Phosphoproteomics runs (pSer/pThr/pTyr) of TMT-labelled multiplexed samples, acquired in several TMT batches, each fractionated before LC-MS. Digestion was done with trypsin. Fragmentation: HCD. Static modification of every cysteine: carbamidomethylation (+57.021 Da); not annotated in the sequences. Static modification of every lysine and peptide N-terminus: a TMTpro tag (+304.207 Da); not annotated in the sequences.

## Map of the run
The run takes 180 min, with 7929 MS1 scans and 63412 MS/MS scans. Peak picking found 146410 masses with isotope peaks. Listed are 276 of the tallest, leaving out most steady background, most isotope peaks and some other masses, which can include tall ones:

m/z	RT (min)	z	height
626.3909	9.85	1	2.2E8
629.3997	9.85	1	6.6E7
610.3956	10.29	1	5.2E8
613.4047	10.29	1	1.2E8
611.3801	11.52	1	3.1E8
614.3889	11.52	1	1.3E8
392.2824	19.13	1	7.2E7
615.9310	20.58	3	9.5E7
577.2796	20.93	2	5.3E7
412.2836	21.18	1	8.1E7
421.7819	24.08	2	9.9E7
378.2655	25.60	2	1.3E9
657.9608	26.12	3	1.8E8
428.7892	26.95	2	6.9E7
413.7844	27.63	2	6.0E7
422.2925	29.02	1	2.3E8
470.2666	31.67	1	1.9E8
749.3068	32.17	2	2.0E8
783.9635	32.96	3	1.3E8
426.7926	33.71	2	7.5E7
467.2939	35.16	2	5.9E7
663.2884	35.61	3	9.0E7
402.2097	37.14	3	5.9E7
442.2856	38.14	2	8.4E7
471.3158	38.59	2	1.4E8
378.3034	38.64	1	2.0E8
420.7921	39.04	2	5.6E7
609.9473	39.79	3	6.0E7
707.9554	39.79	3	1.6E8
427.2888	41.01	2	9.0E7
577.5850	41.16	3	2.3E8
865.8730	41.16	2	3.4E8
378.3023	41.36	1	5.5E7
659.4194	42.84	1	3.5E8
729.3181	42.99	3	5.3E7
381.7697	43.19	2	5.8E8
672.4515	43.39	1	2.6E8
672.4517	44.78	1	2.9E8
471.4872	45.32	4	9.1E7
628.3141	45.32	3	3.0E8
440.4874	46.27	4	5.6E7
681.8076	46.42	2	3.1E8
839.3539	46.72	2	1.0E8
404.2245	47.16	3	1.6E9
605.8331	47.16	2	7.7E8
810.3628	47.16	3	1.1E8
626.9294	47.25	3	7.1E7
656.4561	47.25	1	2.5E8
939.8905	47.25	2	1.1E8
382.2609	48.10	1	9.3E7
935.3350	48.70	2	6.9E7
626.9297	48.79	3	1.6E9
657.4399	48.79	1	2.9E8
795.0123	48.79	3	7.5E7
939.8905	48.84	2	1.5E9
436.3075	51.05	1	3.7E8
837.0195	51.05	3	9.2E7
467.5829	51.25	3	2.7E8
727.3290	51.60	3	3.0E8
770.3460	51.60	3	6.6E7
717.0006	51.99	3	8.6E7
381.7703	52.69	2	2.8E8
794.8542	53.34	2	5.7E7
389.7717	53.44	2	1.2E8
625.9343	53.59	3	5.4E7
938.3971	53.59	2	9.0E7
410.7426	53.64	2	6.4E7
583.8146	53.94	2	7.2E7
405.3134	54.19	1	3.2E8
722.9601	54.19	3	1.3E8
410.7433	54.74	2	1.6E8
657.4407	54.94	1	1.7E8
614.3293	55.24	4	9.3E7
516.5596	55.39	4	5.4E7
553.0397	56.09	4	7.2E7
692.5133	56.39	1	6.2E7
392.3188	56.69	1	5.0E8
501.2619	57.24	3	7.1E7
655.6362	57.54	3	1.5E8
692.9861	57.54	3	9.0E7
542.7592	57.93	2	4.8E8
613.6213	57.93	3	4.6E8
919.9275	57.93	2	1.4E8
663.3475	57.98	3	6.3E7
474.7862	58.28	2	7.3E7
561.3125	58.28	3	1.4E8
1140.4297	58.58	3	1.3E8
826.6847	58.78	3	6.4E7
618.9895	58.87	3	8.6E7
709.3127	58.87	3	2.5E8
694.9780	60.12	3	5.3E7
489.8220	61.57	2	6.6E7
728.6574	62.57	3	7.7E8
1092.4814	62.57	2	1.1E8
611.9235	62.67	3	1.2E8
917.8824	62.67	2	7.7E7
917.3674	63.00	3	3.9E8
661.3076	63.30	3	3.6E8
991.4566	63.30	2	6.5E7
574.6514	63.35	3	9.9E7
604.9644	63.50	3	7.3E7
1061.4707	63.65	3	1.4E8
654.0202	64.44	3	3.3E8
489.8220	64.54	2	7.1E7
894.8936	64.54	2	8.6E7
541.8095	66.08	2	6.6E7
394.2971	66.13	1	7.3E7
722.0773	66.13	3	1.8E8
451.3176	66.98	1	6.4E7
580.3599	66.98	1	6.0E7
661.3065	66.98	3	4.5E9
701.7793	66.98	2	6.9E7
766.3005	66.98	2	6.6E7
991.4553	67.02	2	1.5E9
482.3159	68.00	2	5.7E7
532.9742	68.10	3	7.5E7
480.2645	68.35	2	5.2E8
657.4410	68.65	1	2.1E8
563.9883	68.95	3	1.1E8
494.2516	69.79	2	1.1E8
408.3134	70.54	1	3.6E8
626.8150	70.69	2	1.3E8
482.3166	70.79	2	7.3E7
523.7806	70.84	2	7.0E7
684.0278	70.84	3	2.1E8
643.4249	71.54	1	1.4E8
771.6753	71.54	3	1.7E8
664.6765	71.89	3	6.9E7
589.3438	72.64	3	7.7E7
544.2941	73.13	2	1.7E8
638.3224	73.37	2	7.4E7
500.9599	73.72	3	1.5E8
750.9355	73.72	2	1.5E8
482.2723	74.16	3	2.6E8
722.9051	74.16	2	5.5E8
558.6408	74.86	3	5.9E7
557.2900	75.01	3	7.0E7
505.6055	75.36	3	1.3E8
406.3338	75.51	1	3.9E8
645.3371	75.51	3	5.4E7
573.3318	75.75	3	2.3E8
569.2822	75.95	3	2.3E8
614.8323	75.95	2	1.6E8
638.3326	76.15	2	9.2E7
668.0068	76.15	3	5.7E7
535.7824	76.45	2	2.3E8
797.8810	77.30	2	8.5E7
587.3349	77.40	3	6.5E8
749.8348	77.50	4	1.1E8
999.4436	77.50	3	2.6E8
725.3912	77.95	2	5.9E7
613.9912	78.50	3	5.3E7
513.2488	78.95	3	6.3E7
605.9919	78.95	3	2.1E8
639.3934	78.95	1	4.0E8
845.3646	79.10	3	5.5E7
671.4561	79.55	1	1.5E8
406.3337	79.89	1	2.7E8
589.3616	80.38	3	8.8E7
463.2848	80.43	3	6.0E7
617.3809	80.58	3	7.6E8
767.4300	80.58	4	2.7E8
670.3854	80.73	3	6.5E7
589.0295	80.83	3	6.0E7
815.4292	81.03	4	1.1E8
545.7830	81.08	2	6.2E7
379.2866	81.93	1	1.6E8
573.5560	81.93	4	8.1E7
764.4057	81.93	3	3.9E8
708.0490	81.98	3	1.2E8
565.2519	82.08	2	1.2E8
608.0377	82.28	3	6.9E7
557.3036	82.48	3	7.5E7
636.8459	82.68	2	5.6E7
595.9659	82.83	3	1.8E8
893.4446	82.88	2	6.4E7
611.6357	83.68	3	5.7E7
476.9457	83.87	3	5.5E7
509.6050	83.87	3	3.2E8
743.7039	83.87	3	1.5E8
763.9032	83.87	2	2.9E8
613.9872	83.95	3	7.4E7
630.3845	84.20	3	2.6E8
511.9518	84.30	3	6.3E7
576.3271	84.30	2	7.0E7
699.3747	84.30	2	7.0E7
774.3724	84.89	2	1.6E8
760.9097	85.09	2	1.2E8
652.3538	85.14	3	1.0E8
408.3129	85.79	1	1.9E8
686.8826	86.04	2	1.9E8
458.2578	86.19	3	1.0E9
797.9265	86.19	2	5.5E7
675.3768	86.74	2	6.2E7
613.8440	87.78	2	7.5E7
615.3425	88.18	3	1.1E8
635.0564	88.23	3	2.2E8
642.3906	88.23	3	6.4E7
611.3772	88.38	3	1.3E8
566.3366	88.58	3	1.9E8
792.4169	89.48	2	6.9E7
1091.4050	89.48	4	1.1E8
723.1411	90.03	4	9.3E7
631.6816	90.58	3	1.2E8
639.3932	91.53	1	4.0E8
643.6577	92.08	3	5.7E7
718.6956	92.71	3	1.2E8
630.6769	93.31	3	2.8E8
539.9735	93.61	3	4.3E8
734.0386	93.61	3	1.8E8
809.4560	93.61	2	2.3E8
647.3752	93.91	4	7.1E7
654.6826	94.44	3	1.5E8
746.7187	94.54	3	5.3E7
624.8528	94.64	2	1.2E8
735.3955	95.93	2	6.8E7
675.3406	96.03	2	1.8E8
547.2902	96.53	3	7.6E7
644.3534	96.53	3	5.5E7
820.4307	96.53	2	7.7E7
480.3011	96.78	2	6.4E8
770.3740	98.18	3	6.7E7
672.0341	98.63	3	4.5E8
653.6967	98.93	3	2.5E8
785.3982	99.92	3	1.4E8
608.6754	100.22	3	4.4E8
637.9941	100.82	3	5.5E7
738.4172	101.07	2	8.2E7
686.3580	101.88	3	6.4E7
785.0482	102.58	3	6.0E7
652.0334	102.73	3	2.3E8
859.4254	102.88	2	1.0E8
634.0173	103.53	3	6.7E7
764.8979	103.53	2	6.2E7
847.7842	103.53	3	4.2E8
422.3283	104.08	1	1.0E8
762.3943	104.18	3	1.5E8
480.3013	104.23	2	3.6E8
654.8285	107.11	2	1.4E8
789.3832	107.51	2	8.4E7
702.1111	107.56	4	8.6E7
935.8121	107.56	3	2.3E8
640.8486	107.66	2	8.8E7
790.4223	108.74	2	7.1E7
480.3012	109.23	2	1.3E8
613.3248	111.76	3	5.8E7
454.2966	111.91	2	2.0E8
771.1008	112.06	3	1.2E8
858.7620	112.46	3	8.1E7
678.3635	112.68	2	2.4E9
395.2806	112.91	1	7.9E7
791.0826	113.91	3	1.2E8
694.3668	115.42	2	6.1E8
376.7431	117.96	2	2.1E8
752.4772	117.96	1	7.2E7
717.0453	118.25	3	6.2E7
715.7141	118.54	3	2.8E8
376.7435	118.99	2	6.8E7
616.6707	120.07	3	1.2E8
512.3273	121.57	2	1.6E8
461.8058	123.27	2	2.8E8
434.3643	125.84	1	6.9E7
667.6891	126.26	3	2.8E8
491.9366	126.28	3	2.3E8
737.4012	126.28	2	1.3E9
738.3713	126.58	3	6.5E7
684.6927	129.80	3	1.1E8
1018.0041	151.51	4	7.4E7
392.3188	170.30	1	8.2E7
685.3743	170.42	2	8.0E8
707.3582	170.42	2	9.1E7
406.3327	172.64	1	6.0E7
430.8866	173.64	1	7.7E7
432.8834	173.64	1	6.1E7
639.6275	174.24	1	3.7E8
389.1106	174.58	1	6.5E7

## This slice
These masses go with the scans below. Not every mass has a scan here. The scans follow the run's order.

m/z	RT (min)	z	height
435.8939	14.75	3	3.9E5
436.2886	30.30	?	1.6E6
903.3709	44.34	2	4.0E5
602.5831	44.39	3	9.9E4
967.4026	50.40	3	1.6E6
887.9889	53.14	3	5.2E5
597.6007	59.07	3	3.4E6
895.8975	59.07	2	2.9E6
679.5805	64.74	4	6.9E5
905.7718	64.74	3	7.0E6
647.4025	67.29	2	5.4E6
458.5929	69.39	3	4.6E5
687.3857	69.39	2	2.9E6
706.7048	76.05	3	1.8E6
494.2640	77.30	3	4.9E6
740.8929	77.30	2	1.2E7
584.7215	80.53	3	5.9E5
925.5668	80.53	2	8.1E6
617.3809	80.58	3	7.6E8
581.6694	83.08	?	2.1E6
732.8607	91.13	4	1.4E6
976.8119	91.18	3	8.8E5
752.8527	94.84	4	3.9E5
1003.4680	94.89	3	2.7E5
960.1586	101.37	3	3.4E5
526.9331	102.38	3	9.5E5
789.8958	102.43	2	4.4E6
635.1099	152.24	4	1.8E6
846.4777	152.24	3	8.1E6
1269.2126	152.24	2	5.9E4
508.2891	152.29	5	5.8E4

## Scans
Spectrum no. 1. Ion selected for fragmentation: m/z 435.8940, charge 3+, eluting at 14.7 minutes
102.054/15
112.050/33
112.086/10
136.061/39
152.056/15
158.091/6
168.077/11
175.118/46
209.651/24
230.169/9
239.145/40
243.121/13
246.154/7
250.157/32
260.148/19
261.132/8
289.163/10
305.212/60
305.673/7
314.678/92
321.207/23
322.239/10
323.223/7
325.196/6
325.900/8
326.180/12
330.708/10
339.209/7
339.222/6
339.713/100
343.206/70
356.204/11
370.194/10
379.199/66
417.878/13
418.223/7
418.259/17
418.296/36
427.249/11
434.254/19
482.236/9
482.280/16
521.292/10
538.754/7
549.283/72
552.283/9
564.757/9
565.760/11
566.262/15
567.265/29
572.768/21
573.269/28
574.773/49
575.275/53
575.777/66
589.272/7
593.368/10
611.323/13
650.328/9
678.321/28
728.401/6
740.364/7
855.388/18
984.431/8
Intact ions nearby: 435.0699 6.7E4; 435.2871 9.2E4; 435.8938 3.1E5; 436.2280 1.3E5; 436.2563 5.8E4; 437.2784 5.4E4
Putative IDs:
  EDEERPAR, 0.99
Peak identities: 175.118 = y1, 246.154 = y2, 343.206 = y3, 250.157 = y4^2, 314.678 = y5^2, 379.199 = y6^2, 434.254 = b1, 549.283 = b2, 678.321 = b3, 482.236 = b5^2, 158.091 = y1-NH3, 325.196 = y3-H2O, 326.180 = y3-NH3, 482.280 = y4-NH3, 611.323 = y5-NH3, 305.673 = y5-H2O^2, 740.364 = y6-NH3, 370.194 = y6-H2O^2, 855.388 = y7-NH3, 650.328 = a3, 102.054 = imm E, 112.086 = imm R-NH3, 305.212 = whole tag

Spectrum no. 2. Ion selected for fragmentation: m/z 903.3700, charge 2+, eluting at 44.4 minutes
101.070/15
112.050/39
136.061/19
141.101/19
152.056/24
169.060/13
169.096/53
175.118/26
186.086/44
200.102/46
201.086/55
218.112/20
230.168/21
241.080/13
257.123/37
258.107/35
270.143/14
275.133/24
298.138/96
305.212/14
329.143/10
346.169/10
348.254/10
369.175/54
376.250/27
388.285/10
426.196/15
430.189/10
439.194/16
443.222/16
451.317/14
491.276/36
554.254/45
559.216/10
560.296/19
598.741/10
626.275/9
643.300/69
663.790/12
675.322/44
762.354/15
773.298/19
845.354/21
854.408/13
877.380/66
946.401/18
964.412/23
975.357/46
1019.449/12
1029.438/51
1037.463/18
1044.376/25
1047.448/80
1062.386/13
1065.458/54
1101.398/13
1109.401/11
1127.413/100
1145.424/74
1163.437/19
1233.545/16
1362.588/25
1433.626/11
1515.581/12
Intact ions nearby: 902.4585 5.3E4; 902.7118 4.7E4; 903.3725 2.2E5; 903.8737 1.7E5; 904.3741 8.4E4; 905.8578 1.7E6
Putative IDs:
  ADS[+79.9663]DSDSTPAEAGQA, 0.98
Peak identities: 218.112 = y2, 275.133 = y3, 346.169 = y4, 643.300 = y7, 946.401 = y10, 376.250 = b1, 491.276 = b2, 773.298 = b4, 975.357 = b6, 1062.386 = b7, 1163.437 = b8, 200.102 = y2-H2O, 201.086 = y2-NH3, 257.123 = y3-H2O, 258.107 = y3-NH3, 329.143 = y4-NH3, 626.275 = y7-NH3, 560.296 = b3-H3PO4, 675.322 = b4-H3PO4, 762.354 = b5-H3PO4, 877.380 = b6-H3PO4, 964.412 = b7-H3PO4, 1044.376 = b7-H2O, 1065.458 = b8-H3PO4, 1145.424 = b8-H2O, 1233.545 = b10-H3PO4, 1362.588 = b11-H3PO4, 1433.626 = b12-H3PO4, 348.254 = a1, 141.101 = PA-CO internal, 169.096 = PA internal, 186.086 = GQ internal, 270.143 = TPA internal, 298.138 = PAE internal, 369.175 = PAEA internal, 426.196 = PAEAG internal, 554.254 = PAEAGQ internal, 101.070 = imm Q, 305.212 = whole tag

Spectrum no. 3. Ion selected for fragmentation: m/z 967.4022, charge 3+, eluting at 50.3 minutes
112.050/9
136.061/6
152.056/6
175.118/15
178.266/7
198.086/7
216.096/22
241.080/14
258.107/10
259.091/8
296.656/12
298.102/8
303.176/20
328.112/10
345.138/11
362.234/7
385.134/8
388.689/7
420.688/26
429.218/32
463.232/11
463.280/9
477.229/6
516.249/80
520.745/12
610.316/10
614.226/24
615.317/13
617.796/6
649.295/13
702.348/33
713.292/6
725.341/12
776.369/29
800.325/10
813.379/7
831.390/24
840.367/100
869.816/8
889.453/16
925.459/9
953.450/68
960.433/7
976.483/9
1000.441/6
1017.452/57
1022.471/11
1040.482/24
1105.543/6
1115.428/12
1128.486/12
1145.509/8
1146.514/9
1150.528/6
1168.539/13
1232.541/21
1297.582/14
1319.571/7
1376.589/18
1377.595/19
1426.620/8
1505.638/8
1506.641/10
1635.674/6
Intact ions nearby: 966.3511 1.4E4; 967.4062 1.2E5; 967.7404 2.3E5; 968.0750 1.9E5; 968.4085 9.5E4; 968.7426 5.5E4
Putative IDs:
  GTM[+15.9949]DDISQEEGSSQGEESVSGS[+79.9663]QR, 0.98
Peak identities: 175.118 = y1, 303.176 = y2, 614.226 = y5, 713.292 = y6, 800.325 = y7, 1115.428 = y10, 362.234 = b1, 463.280 = b2, 610.316 = b3, 725.341 = b4, 840.367 = b5, 953.450 = b6, 1040.482 = b7, 1168.539 = b8, 1297.582 = b9, 1426.620 = b10, 429.218 = y4-H3PO4, 516.249 = y5-H3PO4, 615.317 = y6-H3PO4, 702.348 = y7-H3PO4, 831.390 = y8-H3PO4, 960.433 = y9-H3PO4, 1017.452 = y10-H3PO4, 1145.509 = y11-H3PO4, 1232.541 = y12-H3PO4, 1319.571 = y13-H3PO4, 1376.589 = y14-H3PO4, 1505.638 = y15-H3PO4, 776.369 = b5-CH4SO, 889.453 = b6-CH4SO, 976.483 = b7-CH4SO, 1022.471 = b7-H2O, 1150.528 = b8-H2O, 925.459 = a6, 198.086 = SQ-H2O internal, 216.096 = SQ internal, 241.080 = EE-H2O internal, 258.107 = QE internal, 259.091 = EE internal, 345.138 = SQE internal, 1146.514 = y11-H3PO4 M+1, 1377.595 = y14-H3PO4 M+1, 1506.641 = y15-H3PO4 M+1

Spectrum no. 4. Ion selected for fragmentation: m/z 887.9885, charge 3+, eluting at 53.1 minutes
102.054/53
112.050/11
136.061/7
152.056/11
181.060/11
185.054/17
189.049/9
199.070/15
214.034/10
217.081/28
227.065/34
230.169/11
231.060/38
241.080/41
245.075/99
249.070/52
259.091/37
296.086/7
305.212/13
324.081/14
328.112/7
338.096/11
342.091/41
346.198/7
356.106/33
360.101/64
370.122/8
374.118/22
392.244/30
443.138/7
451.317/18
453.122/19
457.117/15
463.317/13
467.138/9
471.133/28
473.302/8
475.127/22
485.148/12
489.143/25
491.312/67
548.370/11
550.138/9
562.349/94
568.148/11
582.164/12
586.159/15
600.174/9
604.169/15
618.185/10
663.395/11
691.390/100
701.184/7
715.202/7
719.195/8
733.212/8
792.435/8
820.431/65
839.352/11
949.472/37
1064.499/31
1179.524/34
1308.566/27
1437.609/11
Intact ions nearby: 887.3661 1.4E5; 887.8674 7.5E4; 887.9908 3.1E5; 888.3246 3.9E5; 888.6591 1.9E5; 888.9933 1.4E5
Putative IDs:
  SVAEEEDDEEEDEDDEDEDD, 0.99
Peak identities: 249.070 = y2, 392.244 = b1, 491.312 = b2, 562.349 = b3, 691.390 = b4, 820.431 = b5, 949.472 = b6, 1064.499 = b7, 1179.524 = b8, 1308.566 = b9, 1437.609 = b10, 231.060 = y2-H2O, 360.101 = y3-H2O, 475.127 = y4-H2O, 604.169 = y5-H2O, 719.195 = y6-H2O, 473.302 = b2-H2O, 463.317 = a2, 663.395 = a4, 792.435 = a5, 217.081 = ED-CO internal, 227.065 = ED-H2O internal, 241.080 = EE-H2O internal, 245.075 = ED internal, 259.091 = EE internal, 356.106 = EED-H2O internal, 374.118 = EED internal, 489.143 = EEDD internal, 102.054 = imm E, 305.212 = whole tag

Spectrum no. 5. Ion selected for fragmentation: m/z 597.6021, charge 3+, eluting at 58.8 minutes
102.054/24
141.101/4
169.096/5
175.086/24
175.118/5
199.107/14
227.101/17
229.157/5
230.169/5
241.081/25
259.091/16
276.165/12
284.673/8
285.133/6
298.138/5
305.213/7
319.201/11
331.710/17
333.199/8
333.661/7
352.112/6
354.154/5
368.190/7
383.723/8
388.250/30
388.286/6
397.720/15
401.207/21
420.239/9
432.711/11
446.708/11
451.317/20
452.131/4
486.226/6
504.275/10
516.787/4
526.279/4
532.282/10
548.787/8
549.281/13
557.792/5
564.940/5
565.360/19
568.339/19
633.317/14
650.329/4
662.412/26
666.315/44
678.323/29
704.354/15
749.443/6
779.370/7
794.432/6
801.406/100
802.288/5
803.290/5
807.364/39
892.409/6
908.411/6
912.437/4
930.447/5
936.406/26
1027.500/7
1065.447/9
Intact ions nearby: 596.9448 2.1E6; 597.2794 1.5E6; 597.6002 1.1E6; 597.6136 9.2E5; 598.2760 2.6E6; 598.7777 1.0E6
Putative IDs:
  T[+79.9663]PT[+79.9663]PEPAEVETR, 0.99
Peak identities: 175.118 = y1, 276.165 = y2, 504.275 = y4, 633.317 = y5, 704.354 = y6, 801.406 = y7, 401.207 = y7^2, 930.447 = y8, 1027.500 = y9, 486.226 = b1, 912.437 = y8-H2O, 666.315 = b3-H3PO4, 892.409 = b5-H3PO4, 564.940 = parent-H3PO4^3, 298.138 = EPA internal, 102.054 = imm E, 305.213 = whole tag

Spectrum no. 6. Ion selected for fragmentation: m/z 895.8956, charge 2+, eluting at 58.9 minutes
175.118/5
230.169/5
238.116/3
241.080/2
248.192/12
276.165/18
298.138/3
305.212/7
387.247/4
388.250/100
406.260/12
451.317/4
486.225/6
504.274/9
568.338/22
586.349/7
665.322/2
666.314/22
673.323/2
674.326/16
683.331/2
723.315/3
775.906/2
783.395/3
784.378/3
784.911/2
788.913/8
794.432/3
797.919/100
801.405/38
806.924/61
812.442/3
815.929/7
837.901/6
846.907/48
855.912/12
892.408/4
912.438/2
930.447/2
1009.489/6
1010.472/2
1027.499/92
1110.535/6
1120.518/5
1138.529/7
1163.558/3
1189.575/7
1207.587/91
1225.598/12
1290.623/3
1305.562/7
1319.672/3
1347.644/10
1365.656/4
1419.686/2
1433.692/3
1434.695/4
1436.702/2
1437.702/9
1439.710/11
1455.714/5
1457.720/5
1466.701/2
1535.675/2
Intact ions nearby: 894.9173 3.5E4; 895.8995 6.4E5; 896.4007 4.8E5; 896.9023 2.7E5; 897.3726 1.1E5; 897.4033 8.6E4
Same neutral mass as scan 5, in a different charge state and at about the same time. Shared peaks include scan 5's b1, y1, y2, y4, y7, y8 and y9.
Putative IDs:
  T[+79.9663]PT[+79.9663]PEPAEVETR, 0.99
Peak identities: 175.118 = y1, 276.165 = y2, 504.274 = y4, 801.405 = y7, 930.447 = y8, 1027.499 = y9, 1305.562 = y11, 486.225 = b1, 783.395 = y7-H2O, 784.378 = y7-NH3, 912.438 = y8-H2O, 1009.489 = y9-H2O, 1010.472 = y9-NH3, 1110.535 = y10-H3PO4, 1207.587 = y11-H3PO4, 666.314 = b3-H3PO4, 892.408 = b5-H3PO4, 846.907 = parent-H3PO4^2, 298.138 = EPA internal, 305.212 = whole tag

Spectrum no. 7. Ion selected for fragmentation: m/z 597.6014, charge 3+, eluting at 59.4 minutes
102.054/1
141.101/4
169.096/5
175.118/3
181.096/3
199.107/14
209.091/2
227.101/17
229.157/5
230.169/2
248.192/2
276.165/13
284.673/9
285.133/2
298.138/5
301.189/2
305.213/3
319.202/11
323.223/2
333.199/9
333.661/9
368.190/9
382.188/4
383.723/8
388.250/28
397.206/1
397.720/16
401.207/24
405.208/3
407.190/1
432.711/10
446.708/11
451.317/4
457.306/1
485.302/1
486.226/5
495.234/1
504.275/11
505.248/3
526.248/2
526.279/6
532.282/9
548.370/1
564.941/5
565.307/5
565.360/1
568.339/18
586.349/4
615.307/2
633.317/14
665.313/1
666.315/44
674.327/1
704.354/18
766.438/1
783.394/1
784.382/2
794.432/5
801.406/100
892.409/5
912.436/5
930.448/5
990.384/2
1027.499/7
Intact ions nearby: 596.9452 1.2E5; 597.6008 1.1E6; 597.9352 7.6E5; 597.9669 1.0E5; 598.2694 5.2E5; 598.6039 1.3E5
The same precursor as scan 5. Recurring here: scan 5's y2, y4, y5, y6, y7, y7^2, y8 and y9.
Putative IDs:
  T[+79.9663]PT[+79.9663]PEPAEVETR, 0.99
Peak identities: 175.118 = y1, 276.165 = y2, 405.208 = y3, 504.275 = y4, 633.317 = y5, 704.354 = y6, 801.406 = y7, 401.207 = y7^2, 930.448 = y8, 1027.499 = y9, 486.226 = b1, 990.384 = b5, 615.307 = y5-H2O, 783.394 = y7-H2O, 784.382 = y7-NH3, 912.436 = y8-H2O, 505.248 = y9-H2O^2, 485.302 = b2-H3PO4, 666.315 = b3-H3PO4, 892.409 = b5-H3PO4, 564.941 = parent-H3PO4^3, 141.101 = PA-CO internal, 169.096 = PA internal, 199.107 = PE-CO internal, 209.091 = PE-H2O internal, 227.101 = PE internal, 298.138 = EPA internal, 397.206 = PAEV internal, 526.248 = PAEVE internal, 102.054 = imm E, 305.213 = whole tag

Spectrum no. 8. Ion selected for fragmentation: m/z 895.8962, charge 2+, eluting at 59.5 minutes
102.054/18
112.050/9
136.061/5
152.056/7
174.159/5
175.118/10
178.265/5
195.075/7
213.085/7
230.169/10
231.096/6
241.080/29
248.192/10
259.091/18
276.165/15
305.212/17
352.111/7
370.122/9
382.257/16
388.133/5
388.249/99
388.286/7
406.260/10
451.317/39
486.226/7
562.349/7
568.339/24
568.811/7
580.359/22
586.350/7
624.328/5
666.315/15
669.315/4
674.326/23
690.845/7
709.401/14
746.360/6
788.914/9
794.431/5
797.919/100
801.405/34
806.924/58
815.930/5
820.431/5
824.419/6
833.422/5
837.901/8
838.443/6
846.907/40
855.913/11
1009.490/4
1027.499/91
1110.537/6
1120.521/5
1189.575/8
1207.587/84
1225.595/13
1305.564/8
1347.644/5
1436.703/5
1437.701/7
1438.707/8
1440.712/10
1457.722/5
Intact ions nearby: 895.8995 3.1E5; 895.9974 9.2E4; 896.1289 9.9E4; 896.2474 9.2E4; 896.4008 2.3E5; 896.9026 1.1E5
Same precursor as scan 6. Shared peaks include scan 6's b1, y1, y2, y7, y9 and y11.
Putative IDs:
  T[+79.9663]PT[+79.9663]PEPAEVETR, 0.99
Peak identities: 175.118 = y1, 276.165 = y2, 801.405 = y7, 1027.499 = y9, 1305.564 = y11, 486.226 = b1, 1009.490 = y9-H2O, 1110.537 = y10-H3PO4, 1207.587 = y11-H3PO4, 666.315 = b3-H3PO4, 846.907 = parent-H3PO4^2, 102.054 = imm E, 305.212 = whole tag

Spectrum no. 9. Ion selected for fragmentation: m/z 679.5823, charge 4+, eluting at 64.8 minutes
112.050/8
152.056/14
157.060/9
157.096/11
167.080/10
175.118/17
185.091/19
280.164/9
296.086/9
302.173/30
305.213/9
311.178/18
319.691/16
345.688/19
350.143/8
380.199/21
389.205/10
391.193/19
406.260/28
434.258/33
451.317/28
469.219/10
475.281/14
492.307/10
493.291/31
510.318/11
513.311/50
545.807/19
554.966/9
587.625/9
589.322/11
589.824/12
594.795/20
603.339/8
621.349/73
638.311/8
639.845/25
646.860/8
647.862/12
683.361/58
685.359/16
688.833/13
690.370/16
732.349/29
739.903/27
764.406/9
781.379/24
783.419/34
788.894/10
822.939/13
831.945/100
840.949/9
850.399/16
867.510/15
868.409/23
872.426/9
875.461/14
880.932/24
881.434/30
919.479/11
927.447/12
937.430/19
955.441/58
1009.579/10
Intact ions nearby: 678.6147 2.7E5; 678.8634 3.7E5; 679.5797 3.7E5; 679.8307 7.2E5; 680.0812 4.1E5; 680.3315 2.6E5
Putative IDs:
  TSQCSSPSLSTSPGS[+79.9663]PTRPQIR, 0.95
Peak identities: 175.118 = y1, 513.311 = y4, 867.510 = y7, 434.258 = y7^2, 594.795 = y10^2, 638.311 = y11^2, 688.833 = y12^2, 732.349 = y13^2, 788.894 = y14^2, 880.932 = y16^2, 587.625 = y16^3, 406.260 = b1, 493.291 = b2, 621.349 = b3, 781.379 = b4, 868.409 = b5, 955.441 = b6, 545.807 = y10-H3PO4^2, 589.322 = y11-H3PO4^2, 639.845 = y12-H3PO4^2, 683.361 = y13-H3PO4^2, 739.903 = y14-H3PO4^2, 783.419 = y15-H3PO4^2, 831.945 = y16-H3PO4^2, 872.426 = y16-NH3^2, 875.461 = y17-H3PO4^2, 475.281 = b2-H2O, 603.339 = b3-H2O, 850.399 = b5-H2O, 937.430 = b6-H2O, 927.447 = a6, 157.096 = SP-CO internal, 167.080 = SP-H2O internal, 185.091 = SP internal, 305.213 = whole tag, 589.824 = y11-H3PO4^2 M+1, 881.434 = y16^2 M+1

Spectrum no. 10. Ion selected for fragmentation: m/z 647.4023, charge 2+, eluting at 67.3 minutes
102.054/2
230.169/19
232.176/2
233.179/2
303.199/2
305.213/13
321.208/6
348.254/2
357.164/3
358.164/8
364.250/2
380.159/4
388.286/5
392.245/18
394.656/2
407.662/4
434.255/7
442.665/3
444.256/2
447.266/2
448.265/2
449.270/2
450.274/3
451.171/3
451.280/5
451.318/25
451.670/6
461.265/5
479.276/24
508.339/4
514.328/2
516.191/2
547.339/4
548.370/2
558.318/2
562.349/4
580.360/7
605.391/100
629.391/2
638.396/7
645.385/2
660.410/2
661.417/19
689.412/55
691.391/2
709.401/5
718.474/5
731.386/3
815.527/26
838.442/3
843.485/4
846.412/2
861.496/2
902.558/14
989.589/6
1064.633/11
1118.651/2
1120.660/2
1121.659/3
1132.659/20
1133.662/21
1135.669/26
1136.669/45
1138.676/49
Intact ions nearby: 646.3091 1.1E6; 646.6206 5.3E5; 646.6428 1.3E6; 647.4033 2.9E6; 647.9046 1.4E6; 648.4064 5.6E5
Putative IDs:
  SSPLPGK, 0.99
Peak identities: 451.318 = y1, 508.339 = y2, 605.391 = y3, 718.474 = y4, 815.527 = y5, 902.558 = y6, 392.245 = b1, 479.276 = b2, 689.412 = b4, 843.485 = b6, 461.265 = b2-H2O, 558.318 = b3-H2O, 364.250 = a1, 451.280 = a2, 661.417 = a4, 638.396 = parent-H2O^2, 305.213 = whole tag

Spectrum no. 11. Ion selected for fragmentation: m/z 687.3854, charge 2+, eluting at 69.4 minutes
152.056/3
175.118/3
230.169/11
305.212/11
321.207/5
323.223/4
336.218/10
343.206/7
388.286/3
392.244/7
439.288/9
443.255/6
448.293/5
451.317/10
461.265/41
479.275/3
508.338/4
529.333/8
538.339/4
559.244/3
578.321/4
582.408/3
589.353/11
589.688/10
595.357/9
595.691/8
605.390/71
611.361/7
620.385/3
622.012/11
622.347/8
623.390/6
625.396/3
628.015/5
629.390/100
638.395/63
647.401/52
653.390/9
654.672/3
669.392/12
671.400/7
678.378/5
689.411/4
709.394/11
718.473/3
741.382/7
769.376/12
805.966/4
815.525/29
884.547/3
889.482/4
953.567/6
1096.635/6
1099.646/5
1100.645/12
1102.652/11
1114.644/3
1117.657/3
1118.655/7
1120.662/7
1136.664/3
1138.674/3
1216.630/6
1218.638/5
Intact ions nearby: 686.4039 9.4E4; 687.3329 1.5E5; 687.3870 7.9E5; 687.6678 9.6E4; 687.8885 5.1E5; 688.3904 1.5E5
Relative to scan 10, this peptide measures about 79.97 Da heavier. Recurring here: scan 10's b1, y1, y2, y3, y4 and y5. Shifted by that mass: that scan's b2 to 559.244, b4 to 769.376.
Putative IDs:
  SS[+79.9663]PLPGK, 0.99
Peak identities: 451.317 = y1, 508.338 = y2, 605.390 = y3, 718.473 = y4, 815.525 = y5, 392.244 = b1, 559.244 = b2, 769.376 = b4, 884.547 = y6-H3PO4, 461.265 = b2-H3PO4, 671.400 = b4-H3PO4, 741.382 = a4, 638.395 = parent-H3PO4^2, 678.378 = parent-H2O^2, 305.212 = whole tag

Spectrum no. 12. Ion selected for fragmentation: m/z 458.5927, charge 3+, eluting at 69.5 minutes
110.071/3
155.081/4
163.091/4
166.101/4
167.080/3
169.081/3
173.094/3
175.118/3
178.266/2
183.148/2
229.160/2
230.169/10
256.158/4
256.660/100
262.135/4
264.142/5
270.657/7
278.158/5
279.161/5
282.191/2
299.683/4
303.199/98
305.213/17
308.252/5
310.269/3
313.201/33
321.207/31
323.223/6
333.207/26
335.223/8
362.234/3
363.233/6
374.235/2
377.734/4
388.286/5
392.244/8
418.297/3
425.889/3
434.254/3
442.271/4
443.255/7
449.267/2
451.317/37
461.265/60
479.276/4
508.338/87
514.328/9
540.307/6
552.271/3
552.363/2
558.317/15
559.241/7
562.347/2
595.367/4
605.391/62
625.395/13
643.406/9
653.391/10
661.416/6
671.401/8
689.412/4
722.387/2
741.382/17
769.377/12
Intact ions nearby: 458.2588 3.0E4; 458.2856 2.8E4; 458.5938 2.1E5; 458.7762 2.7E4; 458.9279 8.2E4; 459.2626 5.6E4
The same neutral mass as scan 11, in a different charge state and at about the same time. The peaks in common include that scan's b1, b2, b4, y1, y2 and y3.
Putative IDs:
  SS[+79.9663]PLPGK, 0.99
Peak identities: 451.317 = y1, 508.338 = y2, 605.391 = y3, 303.199 = y3^2, 392.244 = b1, 559.241 = b2, 769.377 = b4, 461.265 = b2-H3PO4, 558.317 = b3-H3PO4, 671.401 = b4-H3PO4, 741.382 = a4, 155.081 = PG internal, 305.213 = whole tag

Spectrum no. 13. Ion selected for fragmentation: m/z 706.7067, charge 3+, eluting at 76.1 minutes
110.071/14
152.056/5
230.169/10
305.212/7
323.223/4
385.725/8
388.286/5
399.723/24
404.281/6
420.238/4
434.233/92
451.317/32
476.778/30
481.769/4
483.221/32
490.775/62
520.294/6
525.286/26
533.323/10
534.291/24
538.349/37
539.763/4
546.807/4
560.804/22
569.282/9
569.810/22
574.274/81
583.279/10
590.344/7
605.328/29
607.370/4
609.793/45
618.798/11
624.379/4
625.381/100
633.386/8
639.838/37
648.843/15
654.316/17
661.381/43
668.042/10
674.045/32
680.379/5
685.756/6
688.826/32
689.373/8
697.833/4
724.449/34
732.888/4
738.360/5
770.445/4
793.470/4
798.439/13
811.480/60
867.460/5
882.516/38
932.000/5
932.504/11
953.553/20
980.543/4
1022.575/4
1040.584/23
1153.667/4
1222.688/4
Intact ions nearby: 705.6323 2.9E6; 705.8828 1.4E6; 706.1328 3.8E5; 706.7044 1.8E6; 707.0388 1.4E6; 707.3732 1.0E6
Putative IDs:
  VEGAHS[+79.9663]LSAASVSSK, 0.99
Peak identities: 451.317 = y1, 538.349 = y2, 625.381 = y3, 724.449 = y4, 811.480 = y5, 882.516 = y6, 953.553 = y7, 1040.584 = y8, 1153.667 = y9, 404.281 = b1, 533.323 = b2, 590.344 = b3, 661.381 = b4, 798.439 = b5, 399.723 = b5^2, 483.221 = b6^2, 539.763 = b7^2, 583.279 = b8^2, 618.798 = b9^2, 654.316 = b10^2, 697.833 = b11^2, 607.370 = y3-H2O, 793.470 = y5-H2O, 1022.575 = y8-H2O, 1222.688 = y10-H3PO4, 680.379 = y11-H3PO4^2, 867.460 = b6-H3PO4, 434.233 = b6-H3PO4^2, 980.543 = b7-H3PO4, 490.775 = b7-H3PO4^2, 534.291 = b8-H3PO4^2, 574.274 = b8-H2O^2, 569.810 = b9-H3PO4^2, 609.793 = b9-H2O^2, 605.328 = b10-H3PO4^2, 648.843 = b11-H3PO4^2, 688.826 = b11-H2O^2, 738.360 = b12-H2O^2, 633.386 = a4, 770.445 = a5, 674.045 = parent-H3PO4^3, 110.071 = imm H, 305.212 = whole tag

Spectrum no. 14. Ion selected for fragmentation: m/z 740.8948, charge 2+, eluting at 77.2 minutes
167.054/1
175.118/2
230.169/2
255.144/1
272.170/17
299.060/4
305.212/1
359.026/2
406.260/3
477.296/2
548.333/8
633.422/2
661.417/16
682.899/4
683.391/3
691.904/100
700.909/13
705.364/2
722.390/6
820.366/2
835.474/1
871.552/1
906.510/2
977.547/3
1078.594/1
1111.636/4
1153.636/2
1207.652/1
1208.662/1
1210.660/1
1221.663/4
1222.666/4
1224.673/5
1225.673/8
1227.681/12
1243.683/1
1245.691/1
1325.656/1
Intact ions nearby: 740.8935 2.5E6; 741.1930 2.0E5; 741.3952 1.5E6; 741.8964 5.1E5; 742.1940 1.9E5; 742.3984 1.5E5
Putative IDs:
  TAAIPINGS[+79.9663]PR, 0.98
Peak identities: 175.118 = y1, 272.170 = y2, 820.366 = y7, 406.260 = b1, 477.296 = b2, 548.333 = b3, 661.417 = b4, 871.552 = b6, 255.144 = y2-NH3, 722.390 = y7-H3PO4, 835.474 = y8-H3PO4, 906.510 = y9-H3PO4, 977.547 = y10-H3PO4, 1111.636 = b9-H3PO4, 633.422 = a4, 691.904 = parent-H3PO4^2, 305.212 = whole tag

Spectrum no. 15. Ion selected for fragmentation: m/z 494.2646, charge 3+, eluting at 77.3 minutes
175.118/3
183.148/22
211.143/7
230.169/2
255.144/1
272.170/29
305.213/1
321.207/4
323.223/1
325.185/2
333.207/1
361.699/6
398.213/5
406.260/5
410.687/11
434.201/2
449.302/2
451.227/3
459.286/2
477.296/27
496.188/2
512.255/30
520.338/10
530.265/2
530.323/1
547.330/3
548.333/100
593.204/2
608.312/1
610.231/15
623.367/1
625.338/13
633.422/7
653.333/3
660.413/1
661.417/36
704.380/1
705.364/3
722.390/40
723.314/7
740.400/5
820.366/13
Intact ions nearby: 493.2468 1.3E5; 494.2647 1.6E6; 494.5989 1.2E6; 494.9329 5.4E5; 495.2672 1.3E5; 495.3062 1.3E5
Same neutral mass as scan 14, in a different charge state and at about the same time. The peaks in common include scan 14's b1, b2, b3, b4, y1, y2 and y7.
Putative IDs:
  TAAIPINGS[+79.9663]PR, 0.98
Peak identities: 175.118 = y1, 272.170 = y2, 496.188 = y4, 610.231 = y5, 723.314 = y6, 820.366 = y7, 410.687 = y7^2, 406.260 = b1, 477.296 = b2, 548.333 = b3, 661.417 = b4, 255.144 = y2-NH3, 398.213 = y4-H3PO4, 512.255 = y5-H3PO4, 593.204 = y5-NH3, 625.338 = y6-H3PO4, 722.390 = y7-H3PO4, 361.699 = y7-H3PO4^2, 459.286 = b2-H2O, 530.323 = b3-H2O, 449.302 = a2, 520.338 = a3, 633.422 = a4, 183.148 = IP-CO internal, 211.143 = IP internal, 325.185 = PIN internal, 305.213 = whole tag

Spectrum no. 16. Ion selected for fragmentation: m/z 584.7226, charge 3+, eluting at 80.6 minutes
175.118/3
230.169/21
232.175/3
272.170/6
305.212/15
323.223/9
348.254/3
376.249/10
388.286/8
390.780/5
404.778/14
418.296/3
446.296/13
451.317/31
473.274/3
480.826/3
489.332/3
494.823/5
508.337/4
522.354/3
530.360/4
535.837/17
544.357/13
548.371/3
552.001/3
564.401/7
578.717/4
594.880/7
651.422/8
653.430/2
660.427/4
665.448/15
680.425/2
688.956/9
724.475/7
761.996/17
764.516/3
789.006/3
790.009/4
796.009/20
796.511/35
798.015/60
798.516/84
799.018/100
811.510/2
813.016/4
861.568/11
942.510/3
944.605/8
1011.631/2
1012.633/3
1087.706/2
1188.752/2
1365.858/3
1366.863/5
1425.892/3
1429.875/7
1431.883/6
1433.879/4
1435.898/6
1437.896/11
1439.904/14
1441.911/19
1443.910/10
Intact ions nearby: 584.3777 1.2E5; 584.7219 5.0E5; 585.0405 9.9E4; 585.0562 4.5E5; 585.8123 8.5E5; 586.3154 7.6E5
Putative IDs:
  AKT[-18.0106]PVTLK, 0.90
Peak identities: 451.317 = y1, 564.401 = y2, 665.448 = y3, 764.516 = y4, 861.568 = y5, 944.605 = y6, 688.956 = y7^2, 376.249 = b1, 404.778 = b2^2, 446.296 = b3^2, 494.823 = b4^2, 1087.706 = b5, 544.357 = b5^2, 1188.752 = b6, 594.880 = b6^2, 651.422 = b7^2, 348.254 = a1, 578.717 = parent-H2O^3, 305.212 = whole tag

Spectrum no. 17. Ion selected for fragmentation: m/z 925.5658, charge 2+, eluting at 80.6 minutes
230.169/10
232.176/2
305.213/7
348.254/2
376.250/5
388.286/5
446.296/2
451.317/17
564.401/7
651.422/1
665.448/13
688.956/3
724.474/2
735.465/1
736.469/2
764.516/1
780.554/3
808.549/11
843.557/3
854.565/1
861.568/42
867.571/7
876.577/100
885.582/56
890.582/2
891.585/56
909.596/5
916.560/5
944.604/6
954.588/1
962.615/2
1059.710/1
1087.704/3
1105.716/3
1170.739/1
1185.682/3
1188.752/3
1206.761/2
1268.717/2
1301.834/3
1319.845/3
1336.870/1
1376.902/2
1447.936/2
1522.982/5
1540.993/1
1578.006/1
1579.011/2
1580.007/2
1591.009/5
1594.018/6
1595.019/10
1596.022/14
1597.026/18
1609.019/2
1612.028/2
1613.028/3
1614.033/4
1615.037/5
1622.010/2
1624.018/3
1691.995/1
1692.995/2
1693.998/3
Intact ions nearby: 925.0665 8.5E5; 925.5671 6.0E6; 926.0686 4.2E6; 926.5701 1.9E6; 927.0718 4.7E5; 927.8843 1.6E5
Relative to scan 16, this peptide measures about 97.97 Da heavier. The peaks in common include scan 16's b1, y1, y2, y3, y4 and y5. Shifted by that mass: that scan's b5 to 1185.682.
Putative IDs:
  AKT[+79.9663]PVTLK, 0.99
Peak identities: 451.317 = y1, 564.401 = y2, 665.448 = y3, 764.516 = y4, 861.568 = y5, 376.250 = b1, 808.549 = b2, 1185.682 = b5, 843.557 = y5-H2O, 944.604 = y6-H3PO4, 1376.902 = y7-H3PO4, 688.956 = y7-H3PO4^2, 891.585 = b3-H3PO4, 1087.704 = b5-H3PO4, 1188.752 = b6-H3PO4, 1268.717 = b6-H2O, 1301.834 = b7-H3PO4, 651.422 = b7-H3PO4^2, 348.254 = a1, 780.554 = a2, 876.577 = parent-H3PO4^2, 916.560 = parent-H2O^2, 305.213 = whole tag

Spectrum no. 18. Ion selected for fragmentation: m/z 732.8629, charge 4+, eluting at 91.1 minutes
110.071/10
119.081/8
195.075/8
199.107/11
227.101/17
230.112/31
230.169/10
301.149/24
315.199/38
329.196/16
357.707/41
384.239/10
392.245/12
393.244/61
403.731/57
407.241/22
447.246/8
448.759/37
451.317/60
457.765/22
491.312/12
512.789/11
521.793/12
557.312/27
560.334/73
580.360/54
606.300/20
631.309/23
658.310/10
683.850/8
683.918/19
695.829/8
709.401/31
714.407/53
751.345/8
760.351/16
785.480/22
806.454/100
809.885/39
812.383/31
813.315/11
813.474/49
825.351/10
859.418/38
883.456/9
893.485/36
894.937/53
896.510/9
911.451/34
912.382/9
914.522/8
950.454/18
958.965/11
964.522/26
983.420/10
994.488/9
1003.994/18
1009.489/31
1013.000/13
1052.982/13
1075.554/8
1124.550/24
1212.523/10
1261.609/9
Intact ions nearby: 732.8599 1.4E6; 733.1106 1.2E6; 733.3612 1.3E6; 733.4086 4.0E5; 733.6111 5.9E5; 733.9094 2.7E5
Putative IDs:
  SVS[+79.9663]PGVTQAVVEEHCASPEEK, 0.99
Peak identities: 451.317 = y1, 580.360 = y2, 709.401 = y3, 806.454 = y4, 403.731 = y4^2, 893.485 = y5, 447.246 = y5^2, 964.522 = y6, 1124.550 = y7, 1261.609 = y8, 631.309 = y8^2, 695.829 = y9^2, 760.351 = y10^2, 809.885 = y11^2, 859.418 = y12^2, 894.937 = y13^2, 958.965 = y14^2, 1009.489 = y15^2, 392.245 = b1, 491.312 = b2, 658.310 = b3, 812.383 = b5, 911.451 = b6, 751.345 = y10-H2O^2, 950.454 = y14-NH3^2, 560.334 = b3-H3PO4, 714.407 = b5-H3PO4, 813.474 = b6-H3PO4, 914.522 = b7-H3PO4, 994.488 = b7-H2O, 1013.000 = b17-H3PO4^2, 1052.982 = b17-H2O^2, 883.456 = a6, 199.107 = PE-CO internal, 227.101 = PE internal, 230.112 = TQ internal, 301.149 = TQA internal, 110.071 = imm H

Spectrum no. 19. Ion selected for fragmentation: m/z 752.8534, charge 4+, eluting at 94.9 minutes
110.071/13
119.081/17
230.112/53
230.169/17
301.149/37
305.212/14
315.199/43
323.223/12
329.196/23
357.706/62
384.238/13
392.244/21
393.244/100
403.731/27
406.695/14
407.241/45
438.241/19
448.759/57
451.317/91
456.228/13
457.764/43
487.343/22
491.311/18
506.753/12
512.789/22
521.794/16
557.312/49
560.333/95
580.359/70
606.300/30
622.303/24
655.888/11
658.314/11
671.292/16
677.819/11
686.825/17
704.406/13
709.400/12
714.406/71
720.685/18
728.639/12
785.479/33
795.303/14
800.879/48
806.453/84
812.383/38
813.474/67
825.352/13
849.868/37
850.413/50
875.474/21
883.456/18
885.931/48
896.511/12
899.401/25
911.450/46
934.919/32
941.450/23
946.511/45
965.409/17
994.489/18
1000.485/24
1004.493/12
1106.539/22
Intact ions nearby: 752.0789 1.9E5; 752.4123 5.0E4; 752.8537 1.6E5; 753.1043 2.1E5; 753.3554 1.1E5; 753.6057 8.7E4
Relative to scan 18, the neutral mass is about 79.96 Da heavier. The peaks in common include that scan's b3, b5, b6, y1, y2, y3, y4 and y4^2. Shifted by that mass, divided by the ion's charge: scan 18's y8^2 to 671.292, y11^2 to 849.868, y12^2 to 899.401, y13^2 to 934.919.
Putative IDs:
  SVS[+79.9663]PGVTQAVVEEHCAS[+79.9663]PEEK, 0.99
Peak identities: 451.317 = y1, 580.359 = y2, 709.400 = y3, 806.453 = y4, 403.731 = y4^2, 671.292 = y8^2, 849.868 = y11^2, 899.401 = y12^2, 934.919 = y13^2, 392.244 = b1, 491.311 = b2, 658.314 = b3, 812.383 = b5, 911.450 = b6, 875.474 = y5-H3PO4, 438.241 = y5-H3PO4^2, 946.511 = y6-H3PO4, 1106.539 = y7-H3PO4, 622.303 = y8-H3PO4^2, 686.825 = y9-H3PO4^2, 800.879 = y11-H3PO4^2, 850.413 = y12-H3PO4^2, 885.931 = y13-H3PO4^2, 1000.485 = y15-H3PO4^2, 560.333 = b3-H3PO4, 714.406 = b5-H3PO4, 813.474 = b6-H3PO4, 994.489 = b7-H2O, 883.456 = a6, 230.112 = TQ internal, 301.149 = TQA internal, 110.071 = imm H, 305.212 = whole tag

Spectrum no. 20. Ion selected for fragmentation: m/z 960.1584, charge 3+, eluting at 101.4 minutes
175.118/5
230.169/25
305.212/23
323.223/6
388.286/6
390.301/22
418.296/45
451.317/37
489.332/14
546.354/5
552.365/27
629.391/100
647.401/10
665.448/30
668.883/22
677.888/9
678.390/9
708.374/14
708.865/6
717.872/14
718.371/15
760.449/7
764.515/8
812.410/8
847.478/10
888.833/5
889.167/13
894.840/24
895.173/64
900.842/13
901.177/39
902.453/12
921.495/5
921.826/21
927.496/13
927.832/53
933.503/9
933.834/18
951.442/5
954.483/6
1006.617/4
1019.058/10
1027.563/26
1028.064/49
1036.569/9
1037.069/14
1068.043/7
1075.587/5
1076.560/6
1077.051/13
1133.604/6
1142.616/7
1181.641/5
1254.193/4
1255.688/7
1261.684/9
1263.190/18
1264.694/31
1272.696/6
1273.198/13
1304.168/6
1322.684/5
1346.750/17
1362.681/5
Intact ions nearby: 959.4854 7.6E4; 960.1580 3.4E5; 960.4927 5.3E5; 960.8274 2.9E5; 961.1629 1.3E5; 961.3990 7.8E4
Putative IDs:
  IAGT[+79.9663]PGTGGRLS[+79.9663]PENNQVLTK, 0.80
  IAGTPGT[+79.9663]GGRLS[+79.9663]PENNQVLTK, 0.10
  IAGT[+79.9663]PGT[+79.9663]GGRLSPENNQVLTK, 0.10
Peak identities (top candidate): 451.317 = y1, 552.365 = y2, 665.448 = y3, 764.515 = y4, 1006.617 = y6, 1346.750 = y9, 1076.560 = y17^2, 418.296 = b1, 489.332 = b2, 546.354 = b3, 1027.563 = y17-H3PO4^2, 1068.043 = y17-NH3^2, 629.391 = b4-H3PO4, 717.872 = b12-H3PO4^2, 390.301 = a1, 927.496 = parent-H3PO4^3, 954.483 = parent-NH3^3, 305.212 = whole tag, 718.371 = b12-H3PO4^2 M+1, 1028.064 = y17-H3PO4^2 M+1

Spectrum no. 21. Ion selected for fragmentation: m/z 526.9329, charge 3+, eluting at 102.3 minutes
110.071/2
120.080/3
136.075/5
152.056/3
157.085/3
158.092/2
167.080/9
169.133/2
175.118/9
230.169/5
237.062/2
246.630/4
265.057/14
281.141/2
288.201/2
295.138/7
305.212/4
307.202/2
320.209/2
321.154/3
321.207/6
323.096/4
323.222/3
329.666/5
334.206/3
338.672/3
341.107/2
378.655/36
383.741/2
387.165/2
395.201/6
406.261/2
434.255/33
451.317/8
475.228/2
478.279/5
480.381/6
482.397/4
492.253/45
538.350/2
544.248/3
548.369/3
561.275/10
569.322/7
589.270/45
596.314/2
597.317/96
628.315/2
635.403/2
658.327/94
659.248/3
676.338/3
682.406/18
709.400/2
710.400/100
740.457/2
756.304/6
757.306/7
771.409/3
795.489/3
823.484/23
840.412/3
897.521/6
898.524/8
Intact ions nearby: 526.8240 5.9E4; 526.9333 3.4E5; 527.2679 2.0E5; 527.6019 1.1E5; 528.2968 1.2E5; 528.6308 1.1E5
Putative IDs:
  EYIIPS[+79.9663]PGYR, 0.99
Peak identities: 175.118 = y1, 395.201 = y3, 492.253 = y4, 246.630 = y4^2, 659.248 = y5, 756.304 = y6, 378.655 = y6^2, 434.255 = b1, 597.317 = b2, 710.400 = b3, 823.484 = b4, 158.092 = y1-NH3, 321.154 = y2-NH3, 475.228 = y4-NH3, 561.275 = y5-H3PO4, 281.141 = y5-H3PO4^2, 658.327 = y6-H3PO4, 329.666 = y6-H3PO4^2, 771.409 = y7-H3PO4, 406.261 = a1, 569.322 = a2, 682.406 = a3, 795.489 = a4, 237.062 = PS[+79.9663]-CO internal, 265.057 = PS[+79.9663] internal, 136.075 = imm Y, 305.212 = whole tag

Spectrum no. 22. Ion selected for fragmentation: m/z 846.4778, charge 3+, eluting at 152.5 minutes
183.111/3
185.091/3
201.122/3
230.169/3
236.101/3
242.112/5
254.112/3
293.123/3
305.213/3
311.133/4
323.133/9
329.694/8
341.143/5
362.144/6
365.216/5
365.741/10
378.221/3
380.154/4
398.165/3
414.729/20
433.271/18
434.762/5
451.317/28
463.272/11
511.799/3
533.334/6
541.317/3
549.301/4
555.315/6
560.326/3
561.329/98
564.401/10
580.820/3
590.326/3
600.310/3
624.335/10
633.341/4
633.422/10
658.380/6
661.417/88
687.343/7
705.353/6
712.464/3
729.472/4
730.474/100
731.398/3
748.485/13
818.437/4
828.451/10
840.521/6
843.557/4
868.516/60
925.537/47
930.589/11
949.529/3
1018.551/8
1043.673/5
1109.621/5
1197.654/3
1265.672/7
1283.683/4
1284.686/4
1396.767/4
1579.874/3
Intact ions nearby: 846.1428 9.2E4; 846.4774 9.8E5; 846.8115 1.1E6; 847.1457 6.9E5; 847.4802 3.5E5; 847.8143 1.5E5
Putative IDs:
  QQPPLGPSSSLLSLPS[+79.9663]LK, 0.99
Peak identities: 451.317 = y1, 564.401 = y2, 731.398 = y3, 828.451 = y4, 414.729 = y4^2, 433.271 = b1, 561.329 = b2, 658.380 = b3, 868.516 = b5, 925.537 = b6, 1109.621 = b8, 1283.683 = b10, 1396.767 = b11, 633.422 = y3-H3PO4, 730.474 = y4-H3PO4, 365.741 = y4-H3PO4^2, 843.557 = y5-H3PO4, 930.589 = y6-H3PO4, 1043.673 = y7-H3PO4, 1265.672 = b10-H2O, 533.334 = a2, 840.521 = a5, 183.111 = SL-H2O internal, 185.091 = PS internal, 201.122 = SL internal, 242.112 = GPS internal, 365.216 = PPLG internal, 549.301 = PPLGPS internal, 305.213 = whole tag, 1284.686 = b10 M+1

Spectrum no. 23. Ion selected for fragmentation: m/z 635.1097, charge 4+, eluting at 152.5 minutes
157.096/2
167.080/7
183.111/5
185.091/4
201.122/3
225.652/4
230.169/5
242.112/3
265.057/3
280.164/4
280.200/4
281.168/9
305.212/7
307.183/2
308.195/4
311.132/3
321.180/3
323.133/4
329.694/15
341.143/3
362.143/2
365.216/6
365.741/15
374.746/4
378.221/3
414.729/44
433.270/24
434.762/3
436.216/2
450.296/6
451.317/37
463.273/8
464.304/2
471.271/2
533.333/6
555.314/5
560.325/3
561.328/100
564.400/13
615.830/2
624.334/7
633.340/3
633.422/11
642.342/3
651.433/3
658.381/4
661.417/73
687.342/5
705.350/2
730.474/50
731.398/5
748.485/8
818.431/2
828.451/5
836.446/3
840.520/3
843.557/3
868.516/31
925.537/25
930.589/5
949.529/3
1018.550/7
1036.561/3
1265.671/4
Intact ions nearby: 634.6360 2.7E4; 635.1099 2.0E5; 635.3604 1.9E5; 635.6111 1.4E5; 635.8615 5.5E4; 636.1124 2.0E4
The same neutral mass as scan 22, in a different charge state and at about the same time. Recurring here: scan 22's b3, b5, b6, y1, y2, y3, y4 and y4^2.
Putative IDs:
  QQPPLGPSSSLLSLPS[+79.9663]LK, 0.99
Peak identities: 451.317 = y1, 564.400 = y2, 731.398 = y3, 828.451 = y4, 414.729 = y4^2, 471.271 = y5^2, 433.270 = b1, 561.328 = b2, 658.381 = b3, 868.516 = b5, 925.537 = b6, 633.422 = y3-H3PO4, 730.474 = y4-H3PO4, 365.741 = y4-H3PO4^2, 843.557 = y5-H3PO4, 930.589 = y6-H3PO4, 1265.671 = b10-H2O, 533.333 = a2, 840.520 = a5, 157.096 = PS-CO internal, 167.080 = PS-H2O internal, 183.111 = SL-H2O internal, 185.091 = PS internal, 201.122 = SL internal, 242.112 = GPS internal, 265.057 = PS[+79.9663] internal, 308.195 = PPL internal, 365.216 = PPLG internal, 305.212 = whole tag

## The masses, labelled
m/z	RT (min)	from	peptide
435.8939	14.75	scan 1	EDEERPAR
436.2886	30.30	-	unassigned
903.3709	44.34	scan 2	ADS[+79.9663]DSDSTPAEAGQA
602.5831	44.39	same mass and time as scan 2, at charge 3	ADS[+79.9663]DSDSTPAEAGQA
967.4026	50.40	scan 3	GTM[+15.9949]DDISQEEGSSQGEESVSGS[+79.9663]QR
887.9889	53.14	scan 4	SVAEEEDDEEEDEDDEDEDD
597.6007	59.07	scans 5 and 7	T[+79.9663]PT[+79.9663]PEPAEVETR
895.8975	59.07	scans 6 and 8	T[+79.9663]PT[+79.9663]PEPAEVETR
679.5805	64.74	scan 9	TSQCSSPSLSTSPGS[+79.9663]PTRPQIR
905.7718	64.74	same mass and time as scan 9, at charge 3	TSQCSSPSLSTSPGS[+79.9663]PTRPQIR
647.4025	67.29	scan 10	SSPLPGK
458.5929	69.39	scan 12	SS[+79.9663]PLPGK
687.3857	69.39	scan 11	SS[+79.9663]PLPGK
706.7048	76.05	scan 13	VEGAHS[+79.9663]LSAASVSSK
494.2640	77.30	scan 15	TAAIPINGS[+79.9663]PR
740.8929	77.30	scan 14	TAAIPINGS[+79.9663]PR
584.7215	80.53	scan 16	AKT[-18.0106]PVTLK
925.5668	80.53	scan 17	AKT[+79.9663]PVTLK
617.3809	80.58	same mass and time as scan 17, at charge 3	AKT[+79.9663]PVTLK
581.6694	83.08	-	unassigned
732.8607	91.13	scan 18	SVS[+79.9663]PGVTQAVVEEHCASPEEK
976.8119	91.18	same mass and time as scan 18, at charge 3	SVS[+79.9663]PGVTQAVVEEHCASPEEK
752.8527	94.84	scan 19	SVS[+79.9663]PGVTQAVVEEHCAS[+79.9663]PEEK
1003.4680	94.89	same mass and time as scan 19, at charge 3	SVS[+79.9663]PGVTQAVVEEHCAS[+79.9663]PEEK
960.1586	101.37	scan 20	IAGT[+79.9663]PGTGGRLS[+79.9663]PENNQVLTK (site uncertain)
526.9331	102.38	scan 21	EYIIPS[+79.9663]PGYR
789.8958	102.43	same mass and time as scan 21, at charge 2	EYIIPS[+79.9663]PGYR
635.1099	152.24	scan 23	QQPPLGPSSSLLSLPS[+79.9663]LK
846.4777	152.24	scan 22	QQPPLGPSSSLLSLPS[+79.9663]LK
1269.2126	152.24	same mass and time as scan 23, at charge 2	QQPPLGPSSSLLSLPS[+79.9663]LK
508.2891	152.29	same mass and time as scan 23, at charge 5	QQPPLGPSSSLLSLPS[+79.9663]LK